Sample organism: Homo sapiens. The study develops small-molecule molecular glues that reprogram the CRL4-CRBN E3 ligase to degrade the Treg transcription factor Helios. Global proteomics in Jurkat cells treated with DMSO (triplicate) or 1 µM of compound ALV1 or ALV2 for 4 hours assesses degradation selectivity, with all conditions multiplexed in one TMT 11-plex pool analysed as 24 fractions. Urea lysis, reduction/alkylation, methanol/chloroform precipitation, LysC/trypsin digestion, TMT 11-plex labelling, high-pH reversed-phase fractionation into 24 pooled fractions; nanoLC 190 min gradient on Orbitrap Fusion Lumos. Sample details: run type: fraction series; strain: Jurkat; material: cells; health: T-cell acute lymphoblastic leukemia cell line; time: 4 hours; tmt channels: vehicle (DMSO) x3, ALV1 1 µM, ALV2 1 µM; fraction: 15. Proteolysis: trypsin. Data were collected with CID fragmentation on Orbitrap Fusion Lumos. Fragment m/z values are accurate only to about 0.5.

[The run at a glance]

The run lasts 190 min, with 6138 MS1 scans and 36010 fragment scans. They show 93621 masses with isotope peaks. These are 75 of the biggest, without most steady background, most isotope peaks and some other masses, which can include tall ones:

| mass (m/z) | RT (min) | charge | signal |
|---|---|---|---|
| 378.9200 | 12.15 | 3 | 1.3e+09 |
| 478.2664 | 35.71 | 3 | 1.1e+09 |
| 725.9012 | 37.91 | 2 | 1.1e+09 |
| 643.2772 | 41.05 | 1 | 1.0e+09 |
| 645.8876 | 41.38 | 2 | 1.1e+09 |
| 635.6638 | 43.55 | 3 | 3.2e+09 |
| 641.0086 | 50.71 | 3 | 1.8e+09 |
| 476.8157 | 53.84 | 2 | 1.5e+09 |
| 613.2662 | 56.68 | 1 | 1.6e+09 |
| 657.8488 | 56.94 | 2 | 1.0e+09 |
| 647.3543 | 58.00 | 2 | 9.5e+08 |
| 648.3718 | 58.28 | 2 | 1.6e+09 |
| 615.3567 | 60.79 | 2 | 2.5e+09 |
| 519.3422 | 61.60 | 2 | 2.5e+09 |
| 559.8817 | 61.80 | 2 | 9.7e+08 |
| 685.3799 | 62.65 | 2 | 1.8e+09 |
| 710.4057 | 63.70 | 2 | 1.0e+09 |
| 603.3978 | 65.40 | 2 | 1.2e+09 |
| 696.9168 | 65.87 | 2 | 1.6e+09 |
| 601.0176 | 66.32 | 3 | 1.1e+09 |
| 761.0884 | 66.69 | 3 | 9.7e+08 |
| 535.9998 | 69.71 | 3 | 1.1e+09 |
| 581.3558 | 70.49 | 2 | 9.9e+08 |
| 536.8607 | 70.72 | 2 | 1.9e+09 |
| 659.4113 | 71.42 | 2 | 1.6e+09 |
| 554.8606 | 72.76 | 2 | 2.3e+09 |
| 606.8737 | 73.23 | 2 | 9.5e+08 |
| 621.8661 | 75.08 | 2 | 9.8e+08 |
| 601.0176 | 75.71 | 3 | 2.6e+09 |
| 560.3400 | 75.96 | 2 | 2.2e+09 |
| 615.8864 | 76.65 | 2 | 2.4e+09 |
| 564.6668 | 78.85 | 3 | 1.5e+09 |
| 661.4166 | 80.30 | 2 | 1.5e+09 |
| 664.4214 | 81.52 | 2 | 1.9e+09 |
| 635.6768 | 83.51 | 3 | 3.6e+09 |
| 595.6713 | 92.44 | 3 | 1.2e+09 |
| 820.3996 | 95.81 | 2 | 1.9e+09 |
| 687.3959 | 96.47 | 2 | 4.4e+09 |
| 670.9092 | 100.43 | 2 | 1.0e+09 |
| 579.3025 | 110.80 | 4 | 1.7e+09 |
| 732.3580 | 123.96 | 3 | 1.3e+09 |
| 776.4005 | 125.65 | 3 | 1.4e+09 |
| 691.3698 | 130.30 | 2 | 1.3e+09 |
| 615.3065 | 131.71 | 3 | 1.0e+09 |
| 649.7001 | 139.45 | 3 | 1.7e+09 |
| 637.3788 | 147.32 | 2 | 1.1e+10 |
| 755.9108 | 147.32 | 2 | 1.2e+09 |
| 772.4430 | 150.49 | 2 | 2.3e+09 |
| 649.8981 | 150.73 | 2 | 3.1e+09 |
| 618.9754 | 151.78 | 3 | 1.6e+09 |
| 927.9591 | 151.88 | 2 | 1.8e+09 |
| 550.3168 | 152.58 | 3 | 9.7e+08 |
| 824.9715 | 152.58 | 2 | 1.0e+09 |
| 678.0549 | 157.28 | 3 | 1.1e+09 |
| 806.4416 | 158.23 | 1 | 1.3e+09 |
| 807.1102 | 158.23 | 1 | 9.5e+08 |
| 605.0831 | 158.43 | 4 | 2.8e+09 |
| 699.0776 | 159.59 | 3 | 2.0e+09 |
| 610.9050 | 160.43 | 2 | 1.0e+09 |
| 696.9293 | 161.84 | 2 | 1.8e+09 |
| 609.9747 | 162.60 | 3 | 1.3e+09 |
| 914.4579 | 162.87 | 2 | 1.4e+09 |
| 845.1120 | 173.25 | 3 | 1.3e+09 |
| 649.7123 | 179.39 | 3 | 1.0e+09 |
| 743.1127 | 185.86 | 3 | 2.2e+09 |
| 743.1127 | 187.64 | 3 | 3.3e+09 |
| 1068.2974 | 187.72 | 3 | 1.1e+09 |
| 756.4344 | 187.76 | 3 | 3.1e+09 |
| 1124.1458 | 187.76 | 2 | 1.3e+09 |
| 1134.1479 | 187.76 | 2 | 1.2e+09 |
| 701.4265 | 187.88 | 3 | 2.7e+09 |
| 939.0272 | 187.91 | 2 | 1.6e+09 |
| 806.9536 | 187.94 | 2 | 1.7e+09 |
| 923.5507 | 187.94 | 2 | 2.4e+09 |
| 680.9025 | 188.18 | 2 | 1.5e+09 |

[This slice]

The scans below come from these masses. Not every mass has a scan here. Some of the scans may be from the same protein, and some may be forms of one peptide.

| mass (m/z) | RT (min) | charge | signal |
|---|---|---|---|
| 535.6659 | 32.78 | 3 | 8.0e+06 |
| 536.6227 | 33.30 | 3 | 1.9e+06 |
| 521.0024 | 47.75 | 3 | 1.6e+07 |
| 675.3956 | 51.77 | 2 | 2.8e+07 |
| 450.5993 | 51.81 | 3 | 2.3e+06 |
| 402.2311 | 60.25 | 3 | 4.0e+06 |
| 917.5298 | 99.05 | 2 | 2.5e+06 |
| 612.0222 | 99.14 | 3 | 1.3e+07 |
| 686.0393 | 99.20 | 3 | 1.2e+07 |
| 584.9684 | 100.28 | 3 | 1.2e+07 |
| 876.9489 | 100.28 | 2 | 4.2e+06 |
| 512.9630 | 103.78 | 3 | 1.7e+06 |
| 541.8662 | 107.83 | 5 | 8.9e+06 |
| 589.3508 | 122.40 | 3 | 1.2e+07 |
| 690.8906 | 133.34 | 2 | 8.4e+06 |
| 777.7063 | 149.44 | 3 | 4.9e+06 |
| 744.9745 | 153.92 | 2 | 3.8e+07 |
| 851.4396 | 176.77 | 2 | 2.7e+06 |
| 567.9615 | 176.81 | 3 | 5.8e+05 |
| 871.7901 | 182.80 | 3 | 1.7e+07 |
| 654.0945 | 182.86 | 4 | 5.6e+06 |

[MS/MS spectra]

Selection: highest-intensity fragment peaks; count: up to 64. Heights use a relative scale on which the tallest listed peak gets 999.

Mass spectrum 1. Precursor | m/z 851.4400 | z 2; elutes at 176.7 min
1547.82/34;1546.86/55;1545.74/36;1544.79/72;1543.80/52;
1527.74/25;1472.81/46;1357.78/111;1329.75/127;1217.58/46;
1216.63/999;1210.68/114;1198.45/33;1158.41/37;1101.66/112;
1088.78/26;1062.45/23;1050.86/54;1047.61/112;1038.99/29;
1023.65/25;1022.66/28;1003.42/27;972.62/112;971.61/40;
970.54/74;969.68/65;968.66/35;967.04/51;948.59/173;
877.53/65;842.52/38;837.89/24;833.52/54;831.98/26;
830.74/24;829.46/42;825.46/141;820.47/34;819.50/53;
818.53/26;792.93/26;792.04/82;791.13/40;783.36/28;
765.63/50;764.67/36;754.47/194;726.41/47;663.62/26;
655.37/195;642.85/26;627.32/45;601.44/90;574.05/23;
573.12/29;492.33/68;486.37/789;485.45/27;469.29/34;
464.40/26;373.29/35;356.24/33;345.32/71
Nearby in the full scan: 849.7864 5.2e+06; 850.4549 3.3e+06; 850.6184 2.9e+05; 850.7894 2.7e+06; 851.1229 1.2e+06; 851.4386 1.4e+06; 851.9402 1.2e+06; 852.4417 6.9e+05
Fragment matches: {"y3 +PTR": 373.29, "y4 +L": 486.37, "y5 +D": 601.44, "y7 +FQ(+0.98)": 877.53, "y8 +A": 948.59, "y9 +V": 1047.61, "y10 +Y": 1210.68, "y11 +F": 1357.78, "b1 +(+229.16)-D": 345.32, "b2 +F": 492.33, "b3 +Y": 655.37, "b4 +V": 754.47, "b5 +A": 825.46, "b6 +F": 972.62, "b7 +Q(+0.98)": 1101.66, "b8 +D": 1216.63, "b9 +L": 1329.75, "b11 +PT": 1527.74, "y3-NH3": 356.24, "y4-NH3": 469.29, "a2": 464.40, "a3": 627.32, "a4": 726.41, "p-H2O^2": 842.52, "b8 13C": 1217.58}
Likeliest peptide: (+229.16)-DFYVAFQ(+0.98)DLPTR
Certainty: 0.99
Not ruled out: none close
From: DNA replication licensing factor MCM6 (MCM6, Q14566)

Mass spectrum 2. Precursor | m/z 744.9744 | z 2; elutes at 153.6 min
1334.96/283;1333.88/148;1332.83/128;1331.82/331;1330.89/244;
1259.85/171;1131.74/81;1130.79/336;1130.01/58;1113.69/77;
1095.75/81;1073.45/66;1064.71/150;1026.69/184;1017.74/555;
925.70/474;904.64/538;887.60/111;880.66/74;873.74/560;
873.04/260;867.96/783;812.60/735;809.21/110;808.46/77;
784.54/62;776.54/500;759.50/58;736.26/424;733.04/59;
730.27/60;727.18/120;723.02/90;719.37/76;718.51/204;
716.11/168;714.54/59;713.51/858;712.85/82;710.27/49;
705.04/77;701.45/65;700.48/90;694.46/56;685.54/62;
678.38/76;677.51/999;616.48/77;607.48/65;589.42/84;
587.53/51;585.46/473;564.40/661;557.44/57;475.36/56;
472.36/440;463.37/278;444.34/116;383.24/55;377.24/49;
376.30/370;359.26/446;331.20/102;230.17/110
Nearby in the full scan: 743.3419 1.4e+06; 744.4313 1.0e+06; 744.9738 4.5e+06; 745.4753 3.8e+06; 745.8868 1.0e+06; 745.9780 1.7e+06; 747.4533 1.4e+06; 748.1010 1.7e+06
Fragment matches: {"y1 +K(+229.16)": 376.30, "y2 +S": 463.37, "y3 +T": 564.40, "y4 +I": 677.51, "y5 +V": 776.54, "y6 +Q": 904.64, "y7 +L": 1017.74, "y8 +I": 1130.79, "b1 +(+229.16)-E": 359.26, "b2 +I": 472.36, "b3 +L": 585.46, "b4 +Q": 713.51, "b5 +V": 812.60, "b6 +I": 925.70, "b7 +T": 1026.69, "b8 +S": 1113.69, "y5-NH3": 759.50, "y6-NH3": 887.60, "b8-H2O": 1095.75, "a1": 331.20, "a2": 444.34, "a3": 557.44, "a4": 685.54, "a5": 784.54, "p-H2O^2": 736.26, "y1 13C": 377.24, "y4 13C": 678.38, "b4 13C": 714.54, "y8 13C": 1131.74}
Likeliest peptide: (+229.16)-EILQVITSK(+229.16)
Certainty: 0.99
Not ruled out: none close
From: ATPase family gene 2 protein homolog B (AFG2B, Q9BVQ7)

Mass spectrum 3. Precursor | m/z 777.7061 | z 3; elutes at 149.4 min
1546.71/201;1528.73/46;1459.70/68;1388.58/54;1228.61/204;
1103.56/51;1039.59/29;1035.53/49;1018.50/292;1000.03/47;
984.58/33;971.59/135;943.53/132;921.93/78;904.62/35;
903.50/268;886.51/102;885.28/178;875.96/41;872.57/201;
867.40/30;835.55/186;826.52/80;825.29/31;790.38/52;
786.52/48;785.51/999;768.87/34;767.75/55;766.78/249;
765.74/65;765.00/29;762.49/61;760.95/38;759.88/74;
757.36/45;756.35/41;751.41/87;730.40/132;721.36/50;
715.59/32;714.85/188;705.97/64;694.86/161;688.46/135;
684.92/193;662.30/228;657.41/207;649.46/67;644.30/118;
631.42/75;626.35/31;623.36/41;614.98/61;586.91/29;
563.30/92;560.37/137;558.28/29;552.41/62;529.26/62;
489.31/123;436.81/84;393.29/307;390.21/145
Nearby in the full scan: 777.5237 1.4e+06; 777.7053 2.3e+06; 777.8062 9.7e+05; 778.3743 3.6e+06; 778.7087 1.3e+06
Fragment matches: {"y4": 390.21, "y5 +V": 489.31, "y6 +A": 560.37, "y7 +A": 631.42, "y8 +G": 688.46, "y9 +P": 785.51, "y9^2": 393.29, "y10 +S": 872.57, "y10^2": 436.81, "y11 +A": 943.53, "y12 +C(+57.02)": 1103.56, "y12^2": 552.41, "y14^2 +PL": 657.41, "y15^2 +D": 714.85, "y17^2 +QL": 835.55, "y18^2 +V": 885.28, "b6": 563.30, "b7 +V": 662.30, "b8 +Q": 790.38, "b9 +L": 903.50, "b10 +D": 1018.50, "b12 +PL": 1228.61, "b12^2": 614.98, "b13 +C(+57.02)": 1388.58, "b13^2": 694.86, "b14 +A": 1459.70, "b14^2": 730.40, "b15 +S": 1546.71, "b19^2": 921.93, "b20^2 +V": 971.59, "b21^2 +G": 1000.03, "y15-H2O^2": 705.97, "y17-H2O^2": 826.52, "y18-H2O^2": 875.96, "b7-H2O": 644.30, "b14-H2O^2": 721.36, "b15-H2O": 1528.73, "b15-H2O^2": 765.00, "y9 13C": 786.52, "b9 13C": 904.62}
Likeliest peptide: DGADGFVQLDPLC(+57.02)ASPGAAVGASR
Certainty: 0.99
Not ruled out: none close
From: ATPase family gene 2 protein homolog B (AFG2B, Q9BVQ7)

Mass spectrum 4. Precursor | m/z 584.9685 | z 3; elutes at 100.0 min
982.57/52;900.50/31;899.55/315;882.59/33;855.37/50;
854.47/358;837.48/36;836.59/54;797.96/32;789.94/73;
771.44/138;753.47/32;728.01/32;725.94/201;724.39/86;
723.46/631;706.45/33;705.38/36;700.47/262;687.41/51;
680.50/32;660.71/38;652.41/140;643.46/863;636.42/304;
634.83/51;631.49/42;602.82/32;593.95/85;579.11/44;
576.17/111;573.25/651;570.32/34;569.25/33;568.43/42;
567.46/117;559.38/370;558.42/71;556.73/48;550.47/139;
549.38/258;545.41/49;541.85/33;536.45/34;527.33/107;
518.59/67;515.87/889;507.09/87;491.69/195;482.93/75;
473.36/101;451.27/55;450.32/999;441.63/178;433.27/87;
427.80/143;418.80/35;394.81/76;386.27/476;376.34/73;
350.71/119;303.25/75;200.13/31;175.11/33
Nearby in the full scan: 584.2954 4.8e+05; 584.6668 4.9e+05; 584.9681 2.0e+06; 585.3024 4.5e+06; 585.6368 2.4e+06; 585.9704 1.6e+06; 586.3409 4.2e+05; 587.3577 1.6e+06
Fragment matches: {"y1 +R": 175.11, "y2 +Q": 303.25, "y3 +F": 450.32, "y4 +V": 549.38, "y5 +S": 636.42, "y6 +S": 723.46, "y7 +M": 854.47, "y7^2": 427.80, "y8 +Q": 982.57, "y8^2": 491.69, "y9^2 +A": 527.33, "b2 +(+229.16)-EN": 473.36, "b4 +LN": 700.47, "b4^2": 350.71, "b5 +A": 771.44, "b5^2": 386.27, "b6 +Q": 899.55, "b7^2 +M": 515.87, "b8^2 +S": 559.38, "b9^2 +S": 602.82, "b10^2 +V": 652.41, "b11^2 +F": 725.94, "b12^2 +Q": 789.94, "y3-NH3": 433.27, "b5-H2O": 753.47, "b7-H2O^2": 507.09, "b9-H2O^2": 593.95, "b10-H2O^2": 643.46, "a3": 558.42, "y3 13C": 451.27, "y6 13C": 724.39, "y7 13C": 855.37, "b6 13C": 900.50}
Likeliest peptide: (+229.16)-ENLNAQMSSVFQR
Certainty: 0.99
Not ruled out: none close
From: Exportin-4 (XPO4, Q9C0E2)

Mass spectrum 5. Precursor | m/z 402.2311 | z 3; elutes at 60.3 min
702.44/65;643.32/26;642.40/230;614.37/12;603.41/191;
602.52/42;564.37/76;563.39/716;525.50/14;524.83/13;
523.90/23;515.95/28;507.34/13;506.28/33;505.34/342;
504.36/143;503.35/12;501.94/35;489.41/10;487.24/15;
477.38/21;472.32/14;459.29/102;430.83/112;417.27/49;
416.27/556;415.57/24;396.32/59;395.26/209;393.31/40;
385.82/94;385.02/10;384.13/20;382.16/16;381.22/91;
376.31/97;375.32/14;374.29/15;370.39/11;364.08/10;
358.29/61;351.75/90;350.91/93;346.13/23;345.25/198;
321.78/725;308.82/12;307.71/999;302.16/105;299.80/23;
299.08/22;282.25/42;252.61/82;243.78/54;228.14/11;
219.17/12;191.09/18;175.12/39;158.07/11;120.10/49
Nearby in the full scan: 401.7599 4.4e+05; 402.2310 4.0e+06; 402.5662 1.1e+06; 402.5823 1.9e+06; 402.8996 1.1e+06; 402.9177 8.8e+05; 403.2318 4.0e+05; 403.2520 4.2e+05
Fragment matches: {"y1 +R": 175.12, "y3 +GI": 345.25, "y4 +A": 416.27, "y5 +F": 563.39, "y5^2": 282.25, "y6^2 +H": 350.91, "b1 +(+229.16)-Q": 358.29, "b2 +F": 505.34, "b3 +H": 642.40, "b3^2": 321.78, "b4^2 +F": 395.26, "b5^2 +A": 430.83, "b6^2 +G": 459.29, "b7^2 +I": 515.95, "a2": 477.38, "Imm-F": 120.10, "y4 13C": 417.27, "b2 13C": 506.28, "y5 13C": 564.37, "b3 13C": 643.32}
Likeliest peptide: (+229.16)-QFHFAGIR
Certainty: 0.99
Not ruled out: none close
From: Protein FAM83D (FAM83D, Q9H4H8)

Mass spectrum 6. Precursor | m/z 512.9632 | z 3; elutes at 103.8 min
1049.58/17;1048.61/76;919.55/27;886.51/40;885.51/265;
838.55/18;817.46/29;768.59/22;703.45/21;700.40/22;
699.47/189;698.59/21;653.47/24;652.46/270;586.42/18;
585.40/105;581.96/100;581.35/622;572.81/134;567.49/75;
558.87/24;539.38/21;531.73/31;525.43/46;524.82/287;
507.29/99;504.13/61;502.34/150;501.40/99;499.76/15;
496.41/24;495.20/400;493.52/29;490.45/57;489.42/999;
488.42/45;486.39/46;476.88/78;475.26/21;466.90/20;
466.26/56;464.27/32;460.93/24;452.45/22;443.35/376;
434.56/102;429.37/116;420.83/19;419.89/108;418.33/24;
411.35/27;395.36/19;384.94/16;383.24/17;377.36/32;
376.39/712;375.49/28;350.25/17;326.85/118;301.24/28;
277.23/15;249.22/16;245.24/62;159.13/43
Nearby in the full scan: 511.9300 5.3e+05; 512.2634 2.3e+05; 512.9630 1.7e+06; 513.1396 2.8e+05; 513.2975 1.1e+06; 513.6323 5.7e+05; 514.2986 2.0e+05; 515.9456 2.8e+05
Fragment matches: {"y1 +K(+229.16)": 376.39, "y2 +L": 489.42, "y2^2": 245.24, "y3 +Y": 652.46, "y3^2": 326.85, "y4 +W": 838.55, "y4^2": 419.89, "y5^2 +N": 476.88, "b4": 486.39, "b5 +V": 585.40, "b6 +N": 699.47, "b7 +W": 885.51, "b7^2": 443.35, "b8 +Y": 1048.61, "b8^2": 524.82, "b9^2 +L": 581.35, "b7-H2O^2": 434.56, "p-H2O^3": 507.29, "Imm-W": 159.13, "y1 13C": 377.36, "y2 13C": 490.45, "b5 13C": 586.42, "y3 13C": 653.47, "b6 13C": 700.40, "b7 13C": 886.51, "b8 13C": 1049.58}
Likeliest peptide: RSELVNWYLK(+229.16)
Certainty: 0.99
Not ruled out: none close
From: DNA replication licensing factor MCM6 (MCM6, Q14566)

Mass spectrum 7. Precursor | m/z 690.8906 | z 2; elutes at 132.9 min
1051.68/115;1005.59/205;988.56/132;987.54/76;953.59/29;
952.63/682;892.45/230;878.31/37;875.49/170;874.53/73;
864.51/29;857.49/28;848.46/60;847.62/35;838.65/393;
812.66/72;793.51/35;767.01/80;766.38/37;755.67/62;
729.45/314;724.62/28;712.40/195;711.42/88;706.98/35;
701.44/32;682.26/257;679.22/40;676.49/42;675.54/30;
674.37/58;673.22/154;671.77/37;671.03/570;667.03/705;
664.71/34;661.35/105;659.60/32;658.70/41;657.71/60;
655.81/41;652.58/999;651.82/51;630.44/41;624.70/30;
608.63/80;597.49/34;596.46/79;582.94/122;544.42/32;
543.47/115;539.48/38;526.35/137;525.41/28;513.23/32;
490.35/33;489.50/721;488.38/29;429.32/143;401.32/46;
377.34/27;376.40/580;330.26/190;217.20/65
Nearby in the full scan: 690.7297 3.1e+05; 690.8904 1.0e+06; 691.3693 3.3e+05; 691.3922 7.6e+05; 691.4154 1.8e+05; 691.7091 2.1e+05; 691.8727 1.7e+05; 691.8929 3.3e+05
Against scan 6, the neutral mass is about 156.10 Da lighter. The peaks in common include scan 6's y1, y2, y3 and y4. Moved by the same mass: that scan's b4 to 330.26 (b3 here), b5 to 429.32 (b4 here), b6 to 543.47 (b5 here), b7 to 729.45 (b6 here), b8 to 892.45 (b7 here).
Fragment matches: {"y1 +K(+229.16)": 376.40, "y2 +L": 489.50, "y3 +Y": 652.58, "y4 +W": 838.65, "y5 +N": 952.63, "y6 +V": 1051.68, "y7^2 +L": 582.94, "b2 +SE": 217.20, "b3 +L": 330.26, "b4 +V": 429.32, "b5 +N": 543.47, "b6 +W": 729.45, "b7 +Y": 892.45, "b8 +L": 1005.59, "b5-H2O": 525.41, "b6-H2O": 711.42, "b6-NH3": 712.40, "b7-H2O": 874.53, "b7-NH3": 875.49, "b8-H2O": 987.54, "b8-NH3": 988.56, "a4": 401.32, "a6": 701.44, "a7": 864.51, "b5-NH3 or y6^2": 526.35, "p-H2O^2": 682.26, "y1 13C": 377.34, "y2 13C": 490.35, "b5 13C": 544.42, "y5 13C": 953.59}
Likeliest peptide: SELVNWYLK(+229.16)
Certainty: 0.99
Not ruled out: none close
From: DNA replication licensing factor MCM6 (MCM6, Q14566)

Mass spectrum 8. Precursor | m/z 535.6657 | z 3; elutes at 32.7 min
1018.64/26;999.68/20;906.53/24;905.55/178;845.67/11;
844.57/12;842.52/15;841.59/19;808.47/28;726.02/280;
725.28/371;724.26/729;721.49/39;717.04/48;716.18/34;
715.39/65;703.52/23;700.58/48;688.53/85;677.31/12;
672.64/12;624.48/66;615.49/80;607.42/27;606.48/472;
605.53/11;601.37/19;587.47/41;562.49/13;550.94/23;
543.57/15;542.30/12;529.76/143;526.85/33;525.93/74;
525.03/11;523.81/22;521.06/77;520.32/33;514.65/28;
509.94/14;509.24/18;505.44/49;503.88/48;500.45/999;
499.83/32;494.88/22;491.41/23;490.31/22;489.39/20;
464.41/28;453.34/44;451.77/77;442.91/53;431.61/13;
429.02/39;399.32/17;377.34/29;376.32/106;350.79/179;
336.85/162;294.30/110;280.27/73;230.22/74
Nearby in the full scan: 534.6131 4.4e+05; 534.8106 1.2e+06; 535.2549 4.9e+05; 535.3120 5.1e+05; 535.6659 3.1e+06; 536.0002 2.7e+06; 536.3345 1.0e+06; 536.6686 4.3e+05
Fragment matches: {"y1 +K(+229.16)": 376.32, "y2 +E": 505.44, "y3 +T": 606.48, "y4 +D": 721.49, "y5 +S": 808.47, "y6 +P": 905.55, "y6^2": 453.34, "y7 +L": 1018.64, "b1 +(+229.16)-K(+229.16)": 587.47, "b1^2": 294.30, "b2 +L": 700.58, "b2^2": 350.79, "b4^2 +PS": 442.91, "b5 +D": 999.68, "b5^2": 500.45, "b6^2 +T": 550.94, "b7^2 +E": 615.49, "b5-H2O^2": 491.41, "p-H2O^3": 529.76, "y1 13C": 377.34, "y3 13C": 607.42, "y6 13C": 906.53}
Likeliest peptide: (+229.16)-K(+229.16)LPSDTEK(+229.16)
Certainty: 0.99
Not ruled out: none close
From: Reticulon-4 (RTN4, Q9NQC3)

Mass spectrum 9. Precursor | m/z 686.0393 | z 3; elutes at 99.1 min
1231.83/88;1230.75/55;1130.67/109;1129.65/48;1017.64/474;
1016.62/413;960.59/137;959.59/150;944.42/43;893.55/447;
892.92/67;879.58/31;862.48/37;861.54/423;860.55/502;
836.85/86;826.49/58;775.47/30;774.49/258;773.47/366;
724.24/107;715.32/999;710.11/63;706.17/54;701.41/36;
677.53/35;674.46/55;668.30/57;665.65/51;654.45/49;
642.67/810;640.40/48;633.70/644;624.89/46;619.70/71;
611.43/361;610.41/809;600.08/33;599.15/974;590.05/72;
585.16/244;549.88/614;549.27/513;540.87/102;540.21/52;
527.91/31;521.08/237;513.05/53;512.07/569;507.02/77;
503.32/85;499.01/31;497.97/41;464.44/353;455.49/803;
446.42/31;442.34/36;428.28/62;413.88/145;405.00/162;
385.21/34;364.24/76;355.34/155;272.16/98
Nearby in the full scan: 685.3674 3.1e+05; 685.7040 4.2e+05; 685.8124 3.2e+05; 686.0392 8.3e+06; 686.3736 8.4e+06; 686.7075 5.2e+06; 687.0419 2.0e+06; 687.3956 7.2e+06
Fragment matches: {"y2 +PR": 272.16, "y3 +L": 385.21, "y5 +PQ": 610.41, "y6 +Y": 773.47, "y7 +S": 860.55, "y8 +V": 959.59, "y9 +G": 1016.62, "y10 +L": 1129.65, "y11 +T": 1230.75, "y12^2 +V": 665.65, "b3 +(+229.16)-ASD": 503.32, "b4 +H": 640.40, "b5^2 +S": 364.24, "b6 +V": 826.49, "b6^2": 413.88, "b7^2 +T": 464.44, "b8^2 +L": 521.08, "b9^2 +G": 549.27, "b10^2 +V": 599.15, "b11^2 +S": 642.67, "b12^2 +Y": 724.24, "b14^2 +PQ": 836.85, "b5-H2O^2": 355.34, "b8-H2O^2": 512.07, "y5 13C": 611.43}
Likeliest peptide: (+229.16)-ASDHSVTLGVSYPQLPR
Certainty: 0.99
Not ruled out: none close
From: E3 ubiquitin-protein ligase TRIM65 (TRIM65, Q6PJ69)

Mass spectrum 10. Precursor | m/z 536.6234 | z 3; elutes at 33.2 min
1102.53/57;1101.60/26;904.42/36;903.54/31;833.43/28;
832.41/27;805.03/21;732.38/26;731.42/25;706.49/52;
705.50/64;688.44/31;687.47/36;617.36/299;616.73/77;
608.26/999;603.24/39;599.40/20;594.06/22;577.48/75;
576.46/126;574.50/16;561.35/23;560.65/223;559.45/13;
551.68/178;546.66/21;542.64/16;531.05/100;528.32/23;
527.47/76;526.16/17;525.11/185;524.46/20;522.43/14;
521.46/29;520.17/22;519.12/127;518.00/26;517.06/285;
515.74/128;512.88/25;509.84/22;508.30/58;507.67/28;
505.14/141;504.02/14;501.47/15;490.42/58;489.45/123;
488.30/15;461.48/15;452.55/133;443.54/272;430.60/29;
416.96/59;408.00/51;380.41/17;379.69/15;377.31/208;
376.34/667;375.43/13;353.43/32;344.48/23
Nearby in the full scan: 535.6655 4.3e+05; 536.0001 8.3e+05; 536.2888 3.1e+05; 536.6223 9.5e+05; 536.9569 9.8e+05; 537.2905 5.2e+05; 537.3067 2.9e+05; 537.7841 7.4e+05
Fragment matches: {"y1 +K(+229.16)": 376.34, "y2 +I": 489.45, "y3 +S": 576.46, "y4 +E": 705.50, "b3 +(+229.16)-DEE": 603.24, "b4 +Q": 731.42, "b5 +T": 832.41, "b5^2": 416.96, "b6 +A": 903.54, "b6^2": 452.55, "b7^2 +E": 517.06, "b8^2 +S": 560.65, "y4-H2O": 687.47, "b6-H2O^2": 443.54, "b9-H2O^2": 608.26, "p-H2O^3": 531.05, "y1 13C": 377.31}
Likeliest peptide: (+229.16)-DEEQTAESIK(+229.16)
Certainty: 0.99
Not ruled out: none close
From: DNA replication licensing factor MCM6 (MCM6, Q14566)

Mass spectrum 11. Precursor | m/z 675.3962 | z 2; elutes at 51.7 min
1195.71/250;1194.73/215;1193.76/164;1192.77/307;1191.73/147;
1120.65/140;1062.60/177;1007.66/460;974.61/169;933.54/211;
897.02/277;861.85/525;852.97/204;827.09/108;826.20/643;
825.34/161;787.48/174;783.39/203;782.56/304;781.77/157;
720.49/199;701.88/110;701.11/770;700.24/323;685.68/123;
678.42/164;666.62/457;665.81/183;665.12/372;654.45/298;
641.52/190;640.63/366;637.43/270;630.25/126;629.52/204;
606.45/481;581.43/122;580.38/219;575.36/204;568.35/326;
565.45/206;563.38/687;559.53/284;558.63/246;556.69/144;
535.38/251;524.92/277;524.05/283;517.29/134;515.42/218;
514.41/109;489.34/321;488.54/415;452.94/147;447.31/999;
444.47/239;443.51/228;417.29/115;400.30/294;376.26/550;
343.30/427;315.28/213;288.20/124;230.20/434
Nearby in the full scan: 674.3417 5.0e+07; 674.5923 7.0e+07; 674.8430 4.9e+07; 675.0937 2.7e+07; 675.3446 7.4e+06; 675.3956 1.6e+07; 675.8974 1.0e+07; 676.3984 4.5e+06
Fragment matches: {"y1 +K(+229.16)": 376.26, "y2 +A": 447.31, "y3 +Q": 575.36, "y5 +DP": 787.48, "y7 +GY": 1007.66, "b1 +(+229.16)-L": 343.30, "b2 +G": 400.30, "b3 +Y": 563.38, "b4 +D": 678.42, "b7 +PQA": 974.61, "y6-NH3": 933.54, "a1": 315.28, "a3": 535.38, "p-H2O^2": 666.62}
Likeliest peptide: (+229.16)-LGYDPQAK(+229.16)
Certainty: 0.99
Not ruled out: none close
From: WD repeat-containing protein 46 (WDR46, O15213)

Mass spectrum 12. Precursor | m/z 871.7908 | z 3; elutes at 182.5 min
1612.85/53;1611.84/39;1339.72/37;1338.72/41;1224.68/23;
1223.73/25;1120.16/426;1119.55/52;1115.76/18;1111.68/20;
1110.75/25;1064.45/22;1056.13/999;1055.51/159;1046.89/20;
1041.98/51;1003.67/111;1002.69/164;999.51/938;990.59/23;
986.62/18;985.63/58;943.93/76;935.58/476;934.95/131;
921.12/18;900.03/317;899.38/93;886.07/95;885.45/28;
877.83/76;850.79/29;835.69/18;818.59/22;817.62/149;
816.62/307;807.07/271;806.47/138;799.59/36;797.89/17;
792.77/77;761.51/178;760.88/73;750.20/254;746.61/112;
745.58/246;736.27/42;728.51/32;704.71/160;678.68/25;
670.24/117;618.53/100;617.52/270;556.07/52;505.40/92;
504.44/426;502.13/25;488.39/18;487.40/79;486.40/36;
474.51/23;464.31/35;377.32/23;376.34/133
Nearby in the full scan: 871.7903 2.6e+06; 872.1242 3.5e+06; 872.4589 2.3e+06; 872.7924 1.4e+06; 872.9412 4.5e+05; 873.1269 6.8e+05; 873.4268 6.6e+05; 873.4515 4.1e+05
Fragment matches: {"y1 +K(+229.16)": 376.34, "y2 +Q": 504.44, "y3 +I": 617.52, "y4 +Q": 745.58, "y5 +A": 816.62, "y6 +W": 1002.69, "y6^2": 502.13, "y7 +L": 1115.76, "b2 +(+229.16)-PH": 464.31, "b6^2": 474.51, "b7^2 +Y": 556.07, "b8 +L": 1223.73, "b9 +D": 1338.72, "b9^2": 670.24, "b10^2 +C(+57.02)": 750.20, "b11 +L": 1611.84, "b11^2": 806.47, "b12^2 +W": 899.38, "b13^2 +A": 934.95, "b15^2 +QI": 1055.51, "b16^2 +Q": 1119.55, "y2-H2O": 486.40, "y2-NH3": 487.40, "y4-NH3": 728.51, "y5-NH3": 799.59, "y6-NH3": 985.63, "y1 13C": 377.32, "y2-NH3 13C": 488.39, "y2 13C": 505.40, "y3 13C": 618.53, "y4 13C": 746.61, "y5 13C": 817.62, "y6-NH3 13C": 986.62, "y6 13C": 1003.67, "b8 13C": 1224.68, "b9 13C": 1339.72}
Likeliest peptide: (+229.16)-PHPQEEYLDC(+57.02)LWAQIQK(+229.16)
Certainty: 0.99
Not ruled out: none close
From: Nuclear cap-binding protein subunit 1 (NCBP1, Q09161)

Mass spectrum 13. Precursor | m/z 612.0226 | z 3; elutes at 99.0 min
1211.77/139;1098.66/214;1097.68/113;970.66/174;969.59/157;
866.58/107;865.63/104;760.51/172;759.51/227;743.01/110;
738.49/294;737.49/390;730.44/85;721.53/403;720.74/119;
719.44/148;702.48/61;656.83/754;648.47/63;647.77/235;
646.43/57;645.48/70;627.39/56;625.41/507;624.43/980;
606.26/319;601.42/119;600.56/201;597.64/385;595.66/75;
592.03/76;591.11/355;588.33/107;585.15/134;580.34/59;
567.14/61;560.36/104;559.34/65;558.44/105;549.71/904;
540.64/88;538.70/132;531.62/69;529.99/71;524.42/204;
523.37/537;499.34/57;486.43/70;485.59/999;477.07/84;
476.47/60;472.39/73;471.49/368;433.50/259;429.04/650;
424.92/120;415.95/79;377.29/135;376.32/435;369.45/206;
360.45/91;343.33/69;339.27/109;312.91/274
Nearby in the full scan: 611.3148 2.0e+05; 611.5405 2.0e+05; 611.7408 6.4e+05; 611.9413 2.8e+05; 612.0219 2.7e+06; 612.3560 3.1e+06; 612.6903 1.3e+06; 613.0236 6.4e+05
Fragment matches: {"y1 +K(+229.16)": 376.32, "y2 +M(+15.99)": 523.37, "y3 +T": 624.43, "y3^2": 312.91, "y4 +I": 737.49, "y4^2": 369.45, "y5 +Q": 865.63, "y5^2": 433.50, "y7^2 +PL": 538.70, "y8^2 +G": 567.14, "y9^2 +G": 595.66, "b1 +(+229.16)-I": 343.33, "b2 +Q": 471.49, "b3 +S": 558.44, "b4 +S": 645.48, "b5 +G": 702.48, "b6 +G": 759.51, "b7^2 +P": 429.04, "b8 +L": 969.59, "b8^2": 485.59, "b9 +Q": 1097.68, "b9^2": 549.71, "b11^2 +IT": 656.83, "y4-H2O": 719.44, "b4-H2O": 627.39, "b8-H2O^2": 476.47, "y1 13C": 377.29, "b2 13C": 472.39, "y2 13C": 524.42, "y3 13C": 625.41}
Likeliest peptide: (+229.16)-IQSSGGPLQITM(+15.99)K(+229.16)
Certainty: 0.99
Not ruled out: none close
From: Phosphopantothenate--cysteine ligase (PPCS, Q9HAB8)

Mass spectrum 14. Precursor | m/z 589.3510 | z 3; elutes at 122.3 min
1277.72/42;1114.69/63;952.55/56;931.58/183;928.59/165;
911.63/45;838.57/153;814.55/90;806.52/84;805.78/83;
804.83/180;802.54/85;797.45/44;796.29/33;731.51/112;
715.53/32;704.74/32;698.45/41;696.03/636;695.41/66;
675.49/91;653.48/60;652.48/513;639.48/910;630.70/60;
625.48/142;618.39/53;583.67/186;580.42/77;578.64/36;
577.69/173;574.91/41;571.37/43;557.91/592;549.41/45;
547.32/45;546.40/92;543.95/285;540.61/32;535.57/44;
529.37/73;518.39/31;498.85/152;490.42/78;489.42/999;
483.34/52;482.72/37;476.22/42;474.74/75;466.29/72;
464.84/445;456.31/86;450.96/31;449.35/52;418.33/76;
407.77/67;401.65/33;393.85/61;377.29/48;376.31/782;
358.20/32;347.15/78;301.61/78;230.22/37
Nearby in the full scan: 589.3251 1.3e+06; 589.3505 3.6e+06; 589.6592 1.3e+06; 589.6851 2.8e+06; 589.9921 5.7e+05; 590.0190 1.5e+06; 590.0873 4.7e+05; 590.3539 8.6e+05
Relative to scan 6, this peptide measures about 229.16 Da heavier. Shared peaks include scan 6's y1, y2, y3 and y4. Shifted by that mass, divided by the ion's charge: that scan's b4 to 715.53, b5 to 814.55, b6 to 928.59, b7 to 1114.69, b7^2 to 557.91.
Fragment matches: {"y1 +K(+229.16)": 376.31, "y2 +L": 489.42, "y3 +Y": 652.48, "y4 +W": 838.57, "y5 +N": 952.55, "b4": 715.53, "b5 +V": 814.55, "b5^2": 407.77, "b6 +N": 928.59, "b6^2": 464.84, "b7 +W": 1114.69, "b7^2": 557.91, "b8 +Y": 1277.72, "b8^2": 639.48, "b9^2 +L": 696.03, "b4-NH3": 698.45, "p-H2O^3": 583.67, "y1 13C": 377.29, "y2 13C": 490.42, "y3 13C": 653.48}
Likeliest peptide: (+229.16)-RSELVNWYLK(+229.16)
Certainty: 0.99
Not ruled out: none close
From: DNA replication licensing factor MCM6 (MCM6, Q14566)

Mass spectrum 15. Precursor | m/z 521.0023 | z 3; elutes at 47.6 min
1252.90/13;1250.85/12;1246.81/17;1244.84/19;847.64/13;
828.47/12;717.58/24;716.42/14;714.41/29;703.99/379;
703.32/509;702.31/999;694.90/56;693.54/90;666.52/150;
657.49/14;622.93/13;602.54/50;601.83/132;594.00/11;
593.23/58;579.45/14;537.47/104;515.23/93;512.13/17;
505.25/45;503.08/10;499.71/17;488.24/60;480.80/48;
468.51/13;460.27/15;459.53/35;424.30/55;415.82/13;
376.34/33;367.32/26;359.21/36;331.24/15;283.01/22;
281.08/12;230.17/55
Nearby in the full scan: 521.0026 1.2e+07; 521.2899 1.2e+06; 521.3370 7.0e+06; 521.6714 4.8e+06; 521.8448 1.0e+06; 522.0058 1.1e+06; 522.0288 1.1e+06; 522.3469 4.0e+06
Fragment matches: {"y1 +K(+229.16)": 376.34, "y2^2 +K(+229.16)": 367.32, "y3^2 +N": 424.30, "y4^2 +I": 480.80, "y5^2 +L": 537.47, "y6^2 +E": 601.83, "b2 +(+229.16)-EE": 488.24, "b4 +LI": 714.41, "b5 +N": 828.47, "p-H2O^3": 515.23}
Likeliest peptide: (+229.16)-EELINK(+229.16)K(+229.16)
Certainty: 0.55
Not ruled out: (+229.16)-EEILNK(+229.16)K(+229.16) (prob. 0.45)
From: DNA replication licensing factor MCM6 (MCM6, Q14566) (or a close relative)

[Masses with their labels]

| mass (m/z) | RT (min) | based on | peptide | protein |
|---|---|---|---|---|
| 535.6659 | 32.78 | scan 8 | (+229.16)-K(+229.16)LPSDTEK(+229.16) | RTN4 |
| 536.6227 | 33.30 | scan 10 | (+229.16)-DEEQTAESIK(+229.16) | MCM6 |
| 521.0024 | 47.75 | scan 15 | (+229.16)-EELINK(+229.16)K(+229.16) (I or L uncertain) | MCM6 (or a close relative) |
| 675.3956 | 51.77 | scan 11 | (+229.16)-LGYDPQAK(+229.16) | WDR46 |
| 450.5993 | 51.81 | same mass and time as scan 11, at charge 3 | (+229.16)-LGYDPQAK(+229.16) | WDR46 |
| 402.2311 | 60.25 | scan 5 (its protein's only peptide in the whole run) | (+229.16)-QFHFAGIR | FAM83D (rests on one peptide) |
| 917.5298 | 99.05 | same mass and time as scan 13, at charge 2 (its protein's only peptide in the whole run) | (+229.16)-IQSSGGPLQITM(+15.99)K(+229.16) | PPCS (rests on one peptide) |
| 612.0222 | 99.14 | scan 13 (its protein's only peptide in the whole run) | (+229.16)-IQSSGGPLQITM(+15.99)K(+229.16) | PPCS (rests on one peptide) |
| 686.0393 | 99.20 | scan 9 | (+229.16)-ASDHSVTLGVSYPQLPR | TRIM65 |
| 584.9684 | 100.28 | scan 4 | (+229.16)-ENLNAQMSSVFQR | XPO4 |
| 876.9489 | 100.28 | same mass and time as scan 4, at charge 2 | (+229.16)-ENLNAQMSSVFQR | XPO4 |
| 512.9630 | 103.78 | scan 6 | RSELVNWYLK(+229.16) | MCM6 |
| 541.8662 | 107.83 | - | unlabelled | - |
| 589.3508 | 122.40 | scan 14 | (+229.16)-RSELVNWYLK(+229.16) | MCM6 |
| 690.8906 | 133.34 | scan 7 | SELVNWYLK(+229.16) | MCM6 |
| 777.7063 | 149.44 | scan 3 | DGADGFVQLDPLC(+57.02)ASPGAAVGASR | AFG2B |
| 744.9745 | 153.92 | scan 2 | (+229.16)-EILQVITSK(+229.16) | AFG2B |
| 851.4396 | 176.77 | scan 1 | (+229.16)-DFYVAFQ(+0.98)DLPTR | MCM6 |
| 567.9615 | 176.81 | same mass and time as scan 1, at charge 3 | (+229.16)-DFYVAFQ(+0.98)DLPTR | MCM6 |
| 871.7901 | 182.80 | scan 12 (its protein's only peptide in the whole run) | (+229.16)-PHPQEEYLDC(+57.02)LWAQIQK(+229.16) | NCBP1 (rests on one peptide) |
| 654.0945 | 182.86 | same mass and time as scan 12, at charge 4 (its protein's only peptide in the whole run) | (+229.16)-PHPQEEYLDC(+57.02)LWAQIQK(+229.16) | NCBP1 (rests on one peptide) |

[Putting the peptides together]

- Scans 1, 6, 7, 10, 14 and 15: 5 peptides of DNA replication licensing factor MCM6 (MCM6, Q14566). These scans cover residues 109-120, 317-326, 745-754 and 764-770 of its 821 residues. 1 of the peptides could also come from a close relative.
- Scans 2 and 3: 2 peptides of ATPase family gene 2 protein homolog B (AFG2B, Q9BVQ7). These scans cover residues 66-89 and 376-384 of its 753 residues.